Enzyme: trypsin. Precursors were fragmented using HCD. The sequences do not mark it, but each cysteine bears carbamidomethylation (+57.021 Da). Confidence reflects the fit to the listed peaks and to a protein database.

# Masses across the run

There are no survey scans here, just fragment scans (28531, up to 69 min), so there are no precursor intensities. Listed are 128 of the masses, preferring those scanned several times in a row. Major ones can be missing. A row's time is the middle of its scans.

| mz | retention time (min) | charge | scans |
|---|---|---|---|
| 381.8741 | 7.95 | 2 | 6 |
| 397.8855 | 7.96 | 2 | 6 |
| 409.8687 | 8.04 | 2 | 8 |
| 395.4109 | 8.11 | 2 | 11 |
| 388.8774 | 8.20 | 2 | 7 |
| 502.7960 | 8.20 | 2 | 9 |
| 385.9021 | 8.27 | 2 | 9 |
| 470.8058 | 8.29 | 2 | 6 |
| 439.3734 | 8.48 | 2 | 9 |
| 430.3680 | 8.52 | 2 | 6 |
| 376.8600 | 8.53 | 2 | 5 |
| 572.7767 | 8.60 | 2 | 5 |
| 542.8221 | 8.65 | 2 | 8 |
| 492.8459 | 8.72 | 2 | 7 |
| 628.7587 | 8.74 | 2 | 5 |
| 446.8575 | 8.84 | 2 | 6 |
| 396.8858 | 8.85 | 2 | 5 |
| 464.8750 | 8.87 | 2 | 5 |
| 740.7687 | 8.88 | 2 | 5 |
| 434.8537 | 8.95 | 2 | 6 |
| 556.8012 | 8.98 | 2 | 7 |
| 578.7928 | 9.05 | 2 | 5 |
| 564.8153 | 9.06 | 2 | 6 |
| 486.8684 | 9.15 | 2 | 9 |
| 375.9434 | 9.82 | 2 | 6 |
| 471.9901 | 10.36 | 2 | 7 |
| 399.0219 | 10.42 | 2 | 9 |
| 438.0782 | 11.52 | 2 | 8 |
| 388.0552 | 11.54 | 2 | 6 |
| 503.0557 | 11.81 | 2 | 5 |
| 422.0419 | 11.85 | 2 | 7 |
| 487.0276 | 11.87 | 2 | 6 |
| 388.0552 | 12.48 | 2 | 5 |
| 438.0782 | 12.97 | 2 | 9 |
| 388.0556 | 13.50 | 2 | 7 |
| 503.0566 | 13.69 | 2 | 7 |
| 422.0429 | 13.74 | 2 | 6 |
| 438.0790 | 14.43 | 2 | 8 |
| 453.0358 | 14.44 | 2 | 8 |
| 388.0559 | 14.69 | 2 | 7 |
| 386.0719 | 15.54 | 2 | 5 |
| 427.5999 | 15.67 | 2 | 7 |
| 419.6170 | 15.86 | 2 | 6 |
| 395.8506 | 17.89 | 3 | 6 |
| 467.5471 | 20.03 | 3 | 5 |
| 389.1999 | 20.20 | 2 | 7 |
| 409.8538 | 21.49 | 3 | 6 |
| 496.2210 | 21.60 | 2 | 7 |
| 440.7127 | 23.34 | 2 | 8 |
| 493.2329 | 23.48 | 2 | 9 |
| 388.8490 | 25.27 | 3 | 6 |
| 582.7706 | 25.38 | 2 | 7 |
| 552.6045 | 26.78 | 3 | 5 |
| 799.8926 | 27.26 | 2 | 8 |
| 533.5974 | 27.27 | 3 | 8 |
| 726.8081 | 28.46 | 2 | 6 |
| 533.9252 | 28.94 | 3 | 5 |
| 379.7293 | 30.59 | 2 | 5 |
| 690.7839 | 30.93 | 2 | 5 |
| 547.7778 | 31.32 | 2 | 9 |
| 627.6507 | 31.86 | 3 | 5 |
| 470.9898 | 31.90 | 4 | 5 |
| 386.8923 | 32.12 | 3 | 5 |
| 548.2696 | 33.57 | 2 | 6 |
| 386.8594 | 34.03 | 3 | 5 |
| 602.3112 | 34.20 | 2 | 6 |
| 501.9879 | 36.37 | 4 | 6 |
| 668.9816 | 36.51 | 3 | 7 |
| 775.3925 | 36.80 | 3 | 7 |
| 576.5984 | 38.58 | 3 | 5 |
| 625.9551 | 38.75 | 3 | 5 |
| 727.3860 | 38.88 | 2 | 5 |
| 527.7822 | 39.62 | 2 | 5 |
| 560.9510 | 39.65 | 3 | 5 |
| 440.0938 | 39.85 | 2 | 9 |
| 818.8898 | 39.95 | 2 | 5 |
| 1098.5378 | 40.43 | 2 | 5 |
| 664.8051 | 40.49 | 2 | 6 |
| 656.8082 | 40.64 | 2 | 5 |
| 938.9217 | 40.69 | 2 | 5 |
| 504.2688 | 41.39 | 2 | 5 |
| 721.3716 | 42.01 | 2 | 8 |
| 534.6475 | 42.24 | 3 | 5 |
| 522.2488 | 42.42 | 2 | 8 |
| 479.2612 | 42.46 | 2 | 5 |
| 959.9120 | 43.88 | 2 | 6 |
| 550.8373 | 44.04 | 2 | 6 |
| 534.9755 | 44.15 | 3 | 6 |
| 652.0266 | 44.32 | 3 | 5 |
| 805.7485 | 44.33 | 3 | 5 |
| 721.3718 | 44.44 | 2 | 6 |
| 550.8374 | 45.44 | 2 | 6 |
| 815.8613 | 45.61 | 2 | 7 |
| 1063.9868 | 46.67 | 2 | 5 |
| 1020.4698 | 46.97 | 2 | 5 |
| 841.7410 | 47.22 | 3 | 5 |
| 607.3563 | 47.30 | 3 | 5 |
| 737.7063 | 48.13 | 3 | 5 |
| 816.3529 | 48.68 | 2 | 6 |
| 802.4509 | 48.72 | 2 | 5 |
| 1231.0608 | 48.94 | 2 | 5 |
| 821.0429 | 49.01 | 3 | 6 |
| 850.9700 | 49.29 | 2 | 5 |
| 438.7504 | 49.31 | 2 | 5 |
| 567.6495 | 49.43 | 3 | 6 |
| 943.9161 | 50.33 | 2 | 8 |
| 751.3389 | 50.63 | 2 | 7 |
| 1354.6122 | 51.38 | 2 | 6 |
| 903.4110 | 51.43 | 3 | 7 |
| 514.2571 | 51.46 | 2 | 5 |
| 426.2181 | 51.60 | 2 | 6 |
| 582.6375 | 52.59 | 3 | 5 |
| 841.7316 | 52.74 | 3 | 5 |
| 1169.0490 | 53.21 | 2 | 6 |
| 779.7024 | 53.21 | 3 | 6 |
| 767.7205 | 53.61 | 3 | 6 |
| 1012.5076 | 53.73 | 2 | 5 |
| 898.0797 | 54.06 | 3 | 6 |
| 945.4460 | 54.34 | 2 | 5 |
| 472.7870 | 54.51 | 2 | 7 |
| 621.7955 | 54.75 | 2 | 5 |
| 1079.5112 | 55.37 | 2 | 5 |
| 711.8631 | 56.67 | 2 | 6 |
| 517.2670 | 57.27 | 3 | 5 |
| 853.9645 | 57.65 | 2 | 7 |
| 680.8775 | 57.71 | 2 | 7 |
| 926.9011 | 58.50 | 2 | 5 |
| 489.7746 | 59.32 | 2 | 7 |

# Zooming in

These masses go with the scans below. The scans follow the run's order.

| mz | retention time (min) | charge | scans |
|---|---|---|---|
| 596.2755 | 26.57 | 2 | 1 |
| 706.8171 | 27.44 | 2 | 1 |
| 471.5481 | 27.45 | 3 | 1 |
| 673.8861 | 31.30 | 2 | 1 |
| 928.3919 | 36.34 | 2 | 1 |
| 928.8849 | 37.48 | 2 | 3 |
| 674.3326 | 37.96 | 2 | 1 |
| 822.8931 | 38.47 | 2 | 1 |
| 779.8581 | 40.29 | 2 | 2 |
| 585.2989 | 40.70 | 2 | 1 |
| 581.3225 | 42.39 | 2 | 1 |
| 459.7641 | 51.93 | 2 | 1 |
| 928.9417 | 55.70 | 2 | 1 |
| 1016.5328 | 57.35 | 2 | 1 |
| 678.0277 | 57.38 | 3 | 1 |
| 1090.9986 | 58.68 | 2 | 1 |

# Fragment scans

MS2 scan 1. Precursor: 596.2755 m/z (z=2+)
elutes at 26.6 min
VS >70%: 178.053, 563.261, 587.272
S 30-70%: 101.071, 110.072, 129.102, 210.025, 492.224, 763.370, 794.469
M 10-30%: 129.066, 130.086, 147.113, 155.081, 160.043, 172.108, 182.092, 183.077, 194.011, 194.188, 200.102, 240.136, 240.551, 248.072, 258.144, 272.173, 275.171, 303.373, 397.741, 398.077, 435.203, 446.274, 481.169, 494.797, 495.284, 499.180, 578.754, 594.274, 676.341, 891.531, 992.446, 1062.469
Plausible peptides: {"QADNSLAGCQK": "99%"}
Fragment matches: 101.071 -> a1, 129.066 -> internal AG, 129.102 -> y1-H2O, 130.086 -> y1-NH3, 147.113 -> y1, 172.108 -> a2, 182.092 -> b2-H2O, 183.077 -> b2-NH3, 200.102 -> b2, 258.144 -> y2-NH3, 275.171 -> y2, 435.203 -> y3, 492.224 -> y4, 499.180 -> b5-NH3, 563.261 -> y5, 587.272 -> p-H2O^2+, 676.341 -> y6, 763.370 -> y7, 992.446 -> y9

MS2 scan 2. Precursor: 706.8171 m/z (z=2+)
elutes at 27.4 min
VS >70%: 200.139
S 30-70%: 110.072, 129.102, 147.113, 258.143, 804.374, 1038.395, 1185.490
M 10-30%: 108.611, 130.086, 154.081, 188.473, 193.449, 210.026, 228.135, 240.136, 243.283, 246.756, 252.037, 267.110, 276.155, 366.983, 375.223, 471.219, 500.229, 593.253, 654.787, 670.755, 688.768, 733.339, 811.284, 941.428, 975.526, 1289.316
Plausible peptides: {"NIDEHANEDVEK": "99%"}
Fragment matches: 110.072 -> immonium H, 129.102 -> y1-H2O, 130.086 -> y1-NH3, 147.113 -> y1, 200.139 -> a2, 228.135 -> b2, 258.143 -> y2-H2O, 267.110 -> internal EH, 276.155 -> y2, 375.223 -> y3, 471.219 -> y8^2+, 593.253 -> y10^2+, 733.339 -> y6, 804.374 -> y7, 941.428 -> y8, 1038.395 -> b9, 1185.490 -> y10

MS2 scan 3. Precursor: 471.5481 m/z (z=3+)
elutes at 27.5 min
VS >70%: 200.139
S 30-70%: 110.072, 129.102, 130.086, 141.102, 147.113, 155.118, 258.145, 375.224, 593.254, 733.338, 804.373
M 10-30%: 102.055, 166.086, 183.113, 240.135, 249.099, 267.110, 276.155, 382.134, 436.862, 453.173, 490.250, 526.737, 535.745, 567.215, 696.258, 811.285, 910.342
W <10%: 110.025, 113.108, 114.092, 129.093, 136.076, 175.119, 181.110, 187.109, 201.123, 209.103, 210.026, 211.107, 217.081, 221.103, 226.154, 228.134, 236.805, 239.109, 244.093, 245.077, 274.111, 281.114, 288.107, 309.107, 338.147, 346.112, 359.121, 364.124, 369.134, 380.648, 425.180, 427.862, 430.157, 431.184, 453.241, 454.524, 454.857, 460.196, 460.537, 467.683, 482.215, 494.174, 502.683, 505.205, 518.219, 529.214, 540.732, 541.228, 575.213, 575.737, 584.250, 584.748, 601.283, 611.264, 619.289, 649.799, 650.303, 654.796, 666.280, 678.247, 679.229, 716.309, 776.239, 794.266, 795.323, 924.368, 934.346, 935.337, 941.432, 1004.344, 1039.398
Same neutral mass as scan 2, at another charge and at about the same time. The peaks in common include scan 2's b2, y1, y2, y3, y6, y7, y8 and y10^2+.
Plausible peptides: {"NIDEHANEDVEK": "99%"}
Fragment matches: 102.055 -> immonium E, 110.072 -> immonium H, 129.102 -> y1-H2O, 130.086 -> y1-NH3, 147.113 -> y1, 181.110 -> internal HA-CO, 200.139 -> a2, 209.103 -> internal HA, 211.107 -> b2-NH3, 217.081 -> internal DE-CO, 228.134 -> b2, 244.093 -> internal NE, 245.077 -> internal DE, 249.099 -> internal EH-H2O, 258.145 -> y2-H2O, 267.110 -> internal EH, 276.155 -> y2, 338.147 -> internal EHA, 359.121 -> internal NED, 364.124 -> internal DEH-H2O, 375.224 -> y3, 382.134 -> internal DEH, 430.157 -> internal ANED, 453.173 -> internal DEHA, 490.250 -> y4, 526.737 -> y9-H2O^2+, 535.745 -> y9^2+, 584.250 -> y10-H2O^2+, 584.748 -> y10-H2O^2+ isotope, 593.254 -> y10^2+, 601.283 -> y5-H2O, 619.289 -> y5, 649.799 -> y11^2+, 650.303 -> y11^2+ isotope, 716.309 -> y6-NH3, 733.338 -> y6, 804.373 -> y7, 941.432 -> y8

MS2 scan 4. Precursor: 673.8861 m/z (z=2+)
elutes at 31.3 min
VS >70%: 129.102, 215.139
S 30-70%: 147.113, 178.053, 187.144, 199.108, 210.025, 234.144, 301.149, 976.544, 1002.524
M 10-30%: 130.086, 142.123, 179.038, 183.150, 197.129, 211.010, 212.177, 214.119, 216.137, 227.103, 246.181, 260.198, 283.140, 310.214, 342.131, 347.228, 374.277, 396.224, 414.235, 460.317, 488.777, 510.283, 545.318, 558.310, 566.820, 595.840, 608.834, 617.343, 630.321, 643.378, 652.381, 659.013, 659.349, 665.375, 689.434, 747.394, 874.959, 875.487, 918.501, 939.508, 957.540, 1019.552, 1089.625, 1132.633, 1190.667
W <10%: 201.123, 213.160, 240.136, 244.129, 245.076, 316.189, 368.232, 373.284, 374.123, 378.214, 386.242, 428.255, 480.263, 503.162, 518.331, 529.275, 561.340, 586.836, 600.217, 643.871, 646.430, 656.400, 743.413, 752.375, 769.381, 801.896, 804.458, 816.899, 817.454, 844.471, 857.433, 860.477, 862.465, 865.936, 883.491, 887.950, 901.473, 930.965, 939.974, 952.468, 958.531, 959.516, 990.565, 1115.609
Plausible peptides: {"ITITNDKGR[Deamidated]LSK": "90%"}
Fragment matches: 129.102 -> y1-H2O, 130.086 -> y1-NH3, 147.113 -> y1, 187.144 -> a2, 197.129 -> b2-H2O, 215.139 -> b2, 216.137 -> y2-H2O, 234.144 -> y2, 301.149 -> internal DKG, 310.214 -> b3-H2O, 316.189 -> internal TIT, 347.228 -> y3, 510.283 -> y9^2+, 558.310 -> y10-NH3^2+, 561.340 -> y5, 566.820 -> y10^2+, 608.834 -> y11-NH3^2+, 617.343 -> y11^2+, 665.375 -> p-NH3^2+, 689.434 -> y6, 804.458 -> y7, 901.473 -> y8-NH3, 918.501 -> y8, 1002.524 -> y9-NH3, 1019.552 -> y9, 1115.609 -> y10-NH3, 1132.633 -> y10

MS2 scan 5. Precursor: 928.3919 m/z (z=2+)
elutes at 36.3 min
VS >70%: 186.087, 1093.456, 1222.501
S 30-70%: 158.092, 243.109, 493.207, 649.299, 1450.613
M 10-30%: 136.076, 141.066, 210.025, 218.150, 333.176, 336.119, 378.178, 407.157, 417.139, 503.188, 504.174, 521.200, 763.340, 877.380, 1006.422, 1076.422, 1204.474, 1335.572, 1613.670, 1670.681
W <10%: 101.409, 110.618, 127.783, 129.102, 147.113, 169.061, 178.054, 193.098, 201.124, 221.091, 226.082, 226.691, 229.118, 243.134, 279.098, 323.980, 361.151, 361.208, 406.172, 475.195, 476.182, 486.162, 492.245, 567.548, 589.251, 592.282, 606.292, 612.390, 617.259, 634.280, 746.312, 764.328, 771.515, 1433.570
Plausible peptides: {"NAGYDIESENNGVCDAK": "99%"}
Fragment matches: 129.102 -> y1-H2O, 136.076 -> immonium Y, 147.113 -> y1, 158.092 -> a2, 169.061 -> b2-NH3, 186.087 -> b2, 193.098 -> internal GY-CO, 201.124 -> y2-NH3, 218.150 -> y2, 221.091 -> internal GY, 226.082 -> b3-NH3, 229.118 -> internal DI, 243.109 -> b3, 243.134 -> internal IE, 279.098 -> internal YD, 333.176 -> y3, 336.119 -> internal GYD, 378.178 -> a4, 406.172 -> b4, 407.157 -> internal AGYD, 475.195 -> y4-H2O, 476.182 -> y4-NH3, 493.207 -> y4, 503.188 -> b5-H2O, 504.174 -> b5-NH3, 521.200 -> b5, 592.282 -> y5, 606.292 -> a6, 617.259 -> b6-NH3, 634.280 -> b6, 649.299 -> y6, 746.312 -> b7-NH3, 877.380 -> y8, 1006.422 -> y9, 1076.422 -> b10-NH3, 1093.456 -> b10, 1204.474 -> y11-H2O, 1222.501 -> y11, 1335.572 -> y12, 1433.570 -> y13-NH3, 1450.613 -> y13, 1613.670 -> y14, 1670.681 -> y15

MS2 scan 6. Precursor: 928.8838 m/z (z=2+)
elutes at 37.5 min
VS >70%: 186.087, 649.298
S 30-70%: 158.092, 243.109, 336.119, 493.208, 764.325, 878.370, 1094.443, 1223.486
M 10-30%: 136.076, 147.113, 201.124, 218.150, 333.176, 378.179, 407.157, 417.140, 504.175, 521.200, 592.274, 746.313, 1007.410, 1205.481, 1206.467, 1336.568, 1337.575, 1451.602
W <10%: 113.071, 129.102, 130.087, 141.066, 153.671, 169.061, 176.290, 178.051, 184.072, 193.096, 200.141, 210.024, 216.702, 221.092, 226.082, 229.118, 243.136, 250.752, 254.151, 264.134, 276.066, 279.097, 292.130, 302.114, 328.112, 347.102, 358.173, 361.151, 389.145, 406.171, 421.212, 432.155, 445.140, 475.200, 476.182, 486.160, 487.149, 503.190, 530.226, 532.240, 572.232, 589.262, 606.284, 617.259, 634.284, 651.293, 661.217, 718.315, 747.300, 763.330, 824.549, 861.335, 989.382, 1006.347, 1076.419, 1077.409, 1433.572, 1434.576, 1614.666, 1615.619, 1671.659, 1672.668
Compared with scan 5, the neutral mass is about 0.98 Da heavier. Recurring here: scan 5's b5, b6, y1, y2, y3, y4, y5 and y6. Shifted by that mass: that scan's y8 to 878.370, y9 to 1007.410, y11 to 1223.486, y12 to 1336.568, y13 to 1451.602.
Plausible peptides: {"NAGYDIESENN[Deamidated]GVCDAK": "99%"}
Fragment matches: 129.102 -> y1-H2O, 130.087 -> y1-NH3, 136.076 -> immonium Y, 147.113 -> y1, 158.092 -> a2, 169.061 -> b2-NH3, 186.087 -> b2, 193.096 -> internal GY-CO, 200.141 -> y2-H2O, 201.124 -> y2-NH3, 218.150 -> y2, 221.092 -> internal GY, 226.082 -> b3-NH3, 229.118 -> internal DI, 243.109 -> b3, 243.136 -> internal IE, 276.066 -> internal CD, 279.097 -> internal YD, 292.130 -> internal AGY, 333.176 -> y3, 336.119 -> internal GYD, 347.102 -> internal CDA, 378.179 -> a4, 389.145 -> b4-NH3, 406.171 -> b4, 407.157 -> internal AGYD, 432.155 -> internal N[Deamidated]GVC, 475.200 -> y4-H2O, 476.182 -> y4-NH3, 493.208 -> y4, 503.190 -> b5-H2O, 504.175 -> b5-NH3, 521.200 -> b5, 592.274 -> y5, 606.284 -> a6, 617.259 -> b6-NH3, 634.284 -> b6, 649.298 -> y6, 747.300 -> y7-NH3, 763.330 -> b7, 764.325 -> y7, 861.335 -> y8-NH3, 878.370 -> y8, 1007.410 -> y9, 1076.419 -> b10-NH3, 1077.409 -> y10-NH3, 1094.443 -> y10, 1205.481 -> y11-H2O, 1206.467 -> y11-NH3, 1223.486 -> y11, 1336.568 -> y12, 1337.575 -> y12 isotope, 1434.576 -> y13-NH3, 1451.602 -> y13, 1614.666 -> y14

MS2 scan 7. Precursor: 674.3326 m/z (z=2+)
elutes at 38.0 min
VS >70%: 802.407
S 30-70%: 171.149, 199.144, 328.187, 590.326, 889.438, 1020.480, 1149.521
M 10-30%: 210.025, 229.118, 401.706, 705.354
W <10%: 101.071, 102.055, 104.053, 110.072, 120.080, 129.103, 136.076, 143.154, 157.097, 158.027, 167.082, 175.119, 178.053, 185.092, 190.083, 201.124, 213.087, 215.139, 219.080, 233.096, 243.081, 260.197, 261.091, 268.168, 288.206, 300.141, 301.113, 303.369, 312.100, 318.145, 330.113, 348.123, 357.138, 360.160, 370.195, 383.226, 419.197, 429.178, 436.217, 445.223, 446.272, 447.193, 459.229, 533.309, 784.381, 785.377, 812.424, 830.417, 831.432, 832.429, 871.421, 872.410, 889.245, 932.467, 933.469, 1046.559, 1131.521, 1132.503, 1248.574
Plausible peptides: {"VVEMSPDGSGTLR": "99%"}
Fragment matches: 102.055 -> immonium E, 104.053 -> immonium M, 157.097 -> internal SP-CO, 167.082 -> internal SP-H2O, 171.149 -> a2, 175.119 -> y1, 185.092 -> internal SP, 199.144 -> b2, 201.124 -> internal VE-CO, 213.087 -> internal PD, 215.139 -> internal TL, 219.080 -> internal MS, 229.118 -> internal VE, 233.096 -> internal EM-CO, 243.081 -> internal EM-H2O, 261.091 -> internal EM, 288.206 -> y2, 328.187 -> b3, 330.113 -> internal EMS-H2O, 348.123 -> internal EMS, 360.160 -> internal VEM, 401.706 -> y8^2+, 436.217 -> y9-H2O^2+, 445.223 -> y9^2+, 446.272 -> y4, 447.193 -> internal VEMS, 459.229 -> b4, 533.309 -> y5, 590.326 -> y6, 705.354 -> y7, 785.377 -> y8-NH3, 802.407 -> y8, 871.421 -> y9-H2O, 872.410 -> y9-NH3, 889.438 -> y9, 1020.480 -> y10, 1131.521 -> y11-H2O, 1132.503 -> y11-NH3, 1149.521 -> y11

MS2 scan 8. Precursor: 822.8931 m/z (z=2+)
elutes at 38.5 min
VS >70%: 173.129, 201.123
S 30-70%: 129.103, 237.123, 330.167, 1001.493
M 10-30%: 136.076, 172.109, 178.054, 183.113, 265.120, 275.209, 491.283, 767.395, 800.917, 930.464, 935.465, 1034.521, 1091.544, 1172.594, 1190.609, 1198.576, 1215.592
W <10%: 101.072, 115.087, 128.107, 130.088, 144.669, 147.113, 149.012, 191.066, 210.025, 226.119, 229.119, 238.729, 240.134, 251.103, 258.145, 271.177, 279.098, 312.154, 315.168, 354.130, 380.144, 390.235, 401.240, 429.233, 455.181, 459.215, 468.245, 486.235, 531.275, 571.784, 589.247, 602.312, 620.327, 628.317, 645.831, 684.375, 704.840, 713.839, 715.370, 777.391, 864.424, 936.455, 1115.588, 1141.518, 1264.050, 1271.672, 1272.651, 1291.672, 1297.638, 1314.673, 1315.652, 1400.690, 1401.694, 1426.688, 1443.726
Plausible peptides: {"KYSQGNVSAVGVTYDG": "99%"}
Fragment matches: 101.072 -> immonium Q, 136.076 -> immonium Y, 191.066 -> y2, 354.130 -> y3, 455.181 -> y4, 777.391 -> b7, 864.424 -> b8, 935.465 -> b9, 1034.521 -> b10, 1091.544 -> b11, 1172.594 -> b12-H2O, 1190.609 -> b12, 1291.672 -> b13

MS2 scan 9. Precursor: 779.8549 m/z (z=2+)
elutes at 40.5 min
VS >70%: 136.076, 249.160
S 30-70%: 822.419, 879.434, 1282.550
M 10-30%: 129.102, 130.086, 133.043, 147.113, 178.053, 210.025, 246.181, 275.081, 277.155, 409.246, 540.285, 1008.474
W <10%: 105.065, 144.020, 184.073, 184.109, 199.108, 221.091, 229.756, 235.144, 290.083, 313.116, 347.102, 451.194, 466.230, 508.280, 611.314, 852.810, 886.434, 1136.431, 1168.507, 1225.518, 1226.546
Plausible peptides: {"LYGGCEGPNAMYVK": "99%"}
Fragment matches: 129.102 -> y1-H2O, 130.086 -> y1-NH3, 133.043 -> immonium C(cam), 136.076 -> immonium Y, 147.113 -> y1, 221.091 -> internal YG, 246.181 -> y2, 249.160 -> a2, 275.081 -> internal GGC, 277.155 -> b2, 347.102 -> internal GCE, 409.246 -> y3, 540.285 -> y4, 611.314 -> y5, 822.419 -> y7, 879.434 -> y8, 1008.474 -> y9, 1168.507 -> y10, 1225.518 -> y11, 1282.550 -> y12

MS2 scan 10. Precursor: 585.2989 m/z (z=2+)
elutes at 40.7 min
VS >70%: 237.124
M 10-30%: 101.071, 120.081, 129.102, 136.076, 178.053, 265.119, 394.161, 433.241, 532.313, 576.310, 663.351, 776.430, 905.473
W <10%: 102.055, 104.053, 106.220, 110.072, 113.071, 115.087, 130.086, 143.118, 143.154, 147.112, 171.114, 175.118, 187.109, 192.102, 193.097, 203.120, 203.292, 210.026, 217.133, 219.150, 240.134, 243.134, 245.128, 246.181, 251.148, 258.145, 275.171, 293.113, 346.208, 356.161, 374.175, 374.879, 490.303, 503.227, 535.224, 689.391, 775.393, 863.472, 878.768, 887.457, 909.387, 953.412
Plausible peptides: {"TYELMVSAQK": "99%"}
Fragment matches: 101.071 -> immonium Q, 102.055 -> immonium E, 104.053 -> immonium M, 129.102 -> y1-H2O, 130.086 -> y1-NH3, 136.076 -> immonium Y, 147.112 -> y1, 187.109 -> internal VS, 237.124 -> a2, 243.134 -> internal EL, 258.145 -> y2-NH3, 265.119 -> b2, 275.171 -> y2, 293.113 -> internal YE, 346.208 -> y3, 356.161 -> internal ELM-H2O, 374.175 -> internal ELM, 394.161 -> b3, 433.241 -> y4, 532.313 -> y5, 663.351 -> y6, 776.430 -> y7, 887.457 -> y8-H2O, 905.473 -> y8

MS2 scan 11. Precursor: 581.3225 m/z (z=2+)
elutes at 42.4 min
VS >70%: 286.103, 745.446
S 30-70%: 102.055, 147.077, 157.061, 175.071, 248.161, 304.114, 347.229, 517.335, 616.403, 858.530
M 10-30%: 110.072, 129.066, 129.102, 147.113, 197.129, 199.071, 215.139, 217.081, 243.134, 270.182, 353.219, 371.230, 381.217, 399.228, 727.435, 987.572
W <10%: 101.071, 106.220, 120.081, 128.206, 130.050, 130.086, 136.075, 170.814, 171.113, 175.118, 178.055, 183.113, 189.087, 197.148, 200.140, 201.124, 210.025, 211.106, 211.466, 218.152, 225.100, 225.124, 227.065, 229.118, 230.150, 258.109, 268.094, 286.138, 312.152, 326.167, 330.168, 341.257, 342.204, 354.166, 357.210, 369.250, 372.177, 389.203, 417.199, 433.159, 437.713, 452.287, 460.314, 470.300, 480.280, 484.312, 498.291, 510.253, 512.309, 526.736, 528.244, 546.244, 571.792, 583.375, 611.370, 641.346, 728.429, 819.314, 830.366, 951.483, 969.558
Plausible peptides: {"SSEIEVGLVTK": "99%"}
Fragment matches: 102.055 -> immonium E, 129.102 -> y1-H2O, 130.086 -> y1-NH3, 147.077 -> a2, 147.113 -> y1, 157.061 -> b2-H2O, 171.113 -> internal GL, 175.071 -> b2, 183.113 -> internal VT-H2O, 189.087 -> internal SE-CO, 199.071 -> internal SE-H2O, 201.124 -> internal VT, 211.106 -> internal EV-H2O, 215.139 -> internal EI-CO, 217.081 -> internal SE, 225.124 -> internal EI-H2O, 229.118 -> internal EV, 230.150 -> y2-H2O, 243.134 -> internal EI, 248.161 -> y2, 270.182 -> internal VGL, 286.103 -> b3-H2O, 286.138 -> internal EVG, 304.114 -> b3, 330.168 -> internal SEI, 342.204 -> internal IEV, 347.229 -> y3, 354.166 -> internal EIE-H2O, 369.250 -> internal VGLV, 371.230 -> internal GLVT, 372.177 -> internal EIE, 389.203 -> a4, 417.199 -> b4, 460.314 -> y4, 517.335 -> y5, 546.244 -> b5, 616.403 -> y6, 727.435 -> y7-H2O, 745.446 -> y7, 858.530 -> y8, 969.558 -> y9-H2O, 987.572 -> y9

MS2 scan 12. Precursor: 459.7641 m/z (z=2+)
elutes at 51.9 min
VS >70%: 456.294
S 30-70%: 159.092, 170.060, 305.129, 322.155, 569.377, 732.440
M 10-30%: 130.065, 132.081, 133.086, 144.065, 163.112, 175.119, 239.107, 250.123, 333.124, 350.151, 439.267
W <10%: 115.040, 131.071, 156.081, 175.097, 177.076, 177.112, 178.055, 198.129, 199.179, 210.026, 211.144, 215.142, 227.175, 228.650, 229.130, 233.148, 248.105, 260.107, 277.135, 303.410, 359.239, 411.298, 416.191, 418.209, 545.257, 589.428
Plausible peptides: {"WYIPLAR": "99%"}
Fragment matches: 159.092 -> immonium W, 175.119 -> y1, 211.144 -> internal IP, 228.650 -> y4^2+, 229.130 -> y2-NH3, 322.155 -> a2, 350.151 -> b2, 359.239 -> y3, 439.267 -> y4-NH3, 456.294 -> y4, 569.377 -> y5, 732.440 -> y6

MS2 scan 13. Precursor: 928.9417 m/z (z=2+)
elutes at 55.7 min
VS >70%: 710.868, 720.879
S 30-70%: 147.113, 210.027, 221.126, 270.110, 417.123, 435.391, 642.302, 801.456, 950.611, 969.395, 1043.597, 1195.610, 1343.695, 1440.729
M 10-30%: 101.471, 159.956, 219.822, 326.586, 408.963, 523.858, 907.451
Plausible peptides: {"ADDDPGDQLEEEAVLLK": "90%"}
Fragment matches: 147.113 -> y1, 417.123 -> b4, 720.879 -> y13^2+, 801.456 -> y7, 1043.597 -> y9, 1343.695 -> y12, 1440.729 -> y13

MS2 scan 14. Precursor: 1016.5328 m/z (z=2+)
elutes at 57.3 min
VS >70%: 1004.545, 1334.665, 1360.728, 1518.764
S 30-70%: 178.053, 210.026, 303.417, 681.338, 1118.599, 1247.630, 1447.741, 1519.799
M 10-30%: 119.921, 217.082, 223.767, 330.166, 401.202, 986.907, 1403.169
Plausible peptides: {"ALSEIALSENPLLNQYTR": "90%"}
Fragment matches: 217.082 -> internal SE, 330.166 -> internal LSE, 401.202 -> b4, 681.338 -> y5, 1004.545 -> y8, 1118.599 -> y9, 1247.630 -> y10, 1334.665 -> y11, 1447.741 -> y12, 1518.764 -> y13

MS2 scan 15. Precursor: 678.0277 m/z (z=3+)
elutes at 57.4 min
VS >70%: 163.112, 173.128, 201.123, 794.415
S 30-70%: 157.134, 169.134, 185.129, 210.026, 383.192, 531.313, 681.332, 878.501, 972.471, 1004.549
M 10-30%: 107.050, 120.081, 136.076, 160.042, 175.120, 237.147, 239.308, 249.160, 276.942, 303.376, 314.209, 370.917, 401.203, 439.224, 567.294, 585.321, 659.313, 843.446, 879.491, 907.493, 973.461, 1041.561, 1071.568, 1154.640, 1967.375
Same neutral mass as scan 14, at another charge and at about the same time. Shared peaks include that scan's b4, y5 and y8.
Plausible peptides: {"ALSEIALSENPLLNQYTR": "99%"}
Fragment matches: 136.076 -> immonium Y, 157.134 -> a2, 175.120 -> y1, 185.129 -> b2, 383.192 -> b4-H2O, 401.203 -> b4, 439.224 -> y3, 567.294 -> y4, 585.321 -> b6, 659.313 -> y11-NH3^2+, 681.332 -> y5, 794.415 -> y6, 907.493 -> y7, 1004.549 -> y8
Further peaks fit a co-eluting peptide: TVLYSFLPSISK, 2+, precursor 677.88. Ions: 201.123 -> b2, 314.209 -> b3, 531.313 -> y5, 878.501 -> y8, 1041.561 -> y9, 1154.640 -> y10

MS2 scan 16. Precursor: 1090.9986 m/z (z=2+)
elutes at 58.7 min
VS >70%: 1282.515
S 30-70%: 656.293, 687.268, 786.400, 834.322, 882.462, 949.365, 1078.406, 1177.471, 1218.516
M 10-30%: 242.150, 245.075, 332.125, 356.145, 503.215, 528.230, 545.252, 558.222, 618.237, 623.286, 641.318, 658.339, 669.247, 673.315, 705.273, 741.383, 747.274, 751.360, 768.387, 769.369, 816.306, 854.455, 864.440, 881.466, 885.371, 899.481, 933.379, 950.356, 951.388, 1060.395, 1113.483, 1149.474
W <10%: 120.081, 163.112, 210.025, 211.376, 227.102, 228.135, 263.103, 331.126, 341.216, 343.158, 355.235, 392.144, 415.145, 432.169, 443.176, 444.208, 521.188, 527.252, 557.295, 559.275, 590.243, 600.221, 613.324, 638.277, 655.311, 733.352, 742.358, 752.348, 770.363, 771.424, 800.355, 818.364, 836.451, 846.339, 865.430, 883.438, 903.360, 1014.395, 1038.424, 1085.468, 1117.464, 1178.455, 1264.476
Plausible peptides: {"LQTTDNLLPM[Oxidation]SPEEFDEVS": "90%"}
Fragment matches: 120.081 -> immonium F, 242.150 -> b2, 331.126 -> internal TDN, 332.125 -> internal PM[Oxidation]S, 341.216 -> internal NLL, 356.145 -> internal PEE, 392.144 -> internal EFD, 432.169 -> internal TTDN, 443.176 -> internal SPEE, 444.208 -> internal TDNL, 503.215 -> internal PEEF, 521.188 -> internal EEFD, 558.222 -> internal PM[Oxidation]SPE, 559.275 -> b5, 618.237 -> internal PEEFD, 655.311 -> b6-H2O, 656.293 -> b6-NH3, 673.315 -> b6, 687.268 -> internal PM[Oxidation]SPEE, 768.387 -> b7-H2O, 769.369 -> b7-NH3, 786.400 -> b7, 881.466 -> b8-H2O, 882.462 -> b8-NH3, 899.481 -> b8, 933.379 -> y8-H2O, 951.388 -> y8, 1038.424 -> y9, 1218.516 -> y11-CH4SO, 1282.515 -> y11

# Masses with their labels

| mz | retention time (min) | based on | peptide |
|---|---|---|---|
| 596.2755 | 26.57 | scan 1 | QADNSLAGCQK |
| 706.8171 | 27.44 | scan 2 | NIDEHANEDVEK |
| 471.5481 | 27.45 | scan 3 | NIDEHANEDVEK |
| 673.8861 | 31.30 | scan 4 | ITITNDKGR[Deamidated]LSK |
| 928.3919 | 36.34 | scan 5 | NAGYDIESENNGVCDAK |
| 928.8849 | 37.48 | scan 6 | NAGYDIESENN[Deamidated]GVCDAK |
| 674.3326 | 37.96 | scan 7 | VVEMSPDGSGTLR |
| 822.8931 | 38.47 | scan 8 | KYSQGNVSAVGVTYDG |
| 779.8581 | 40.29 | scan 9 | LYGGCEGPNAMYVK |
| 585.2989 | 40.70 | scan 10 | TYELMVSAQK |
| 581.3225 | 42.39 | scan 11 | SSEIEVGLVTK |
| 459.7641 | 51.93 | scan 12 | WYIPLAR |
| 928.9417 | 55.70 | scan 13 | ADDDPGDQLEEEAVLLK |
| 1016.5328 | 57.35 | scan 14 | ALSEIALSENPLLNQYTR |
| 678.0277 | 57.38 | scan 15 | ALSEIALSENPLLNQYTR |
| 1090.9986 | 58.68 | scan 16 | LQTTDNLLPM[Oxidation]SPEEFDEVS |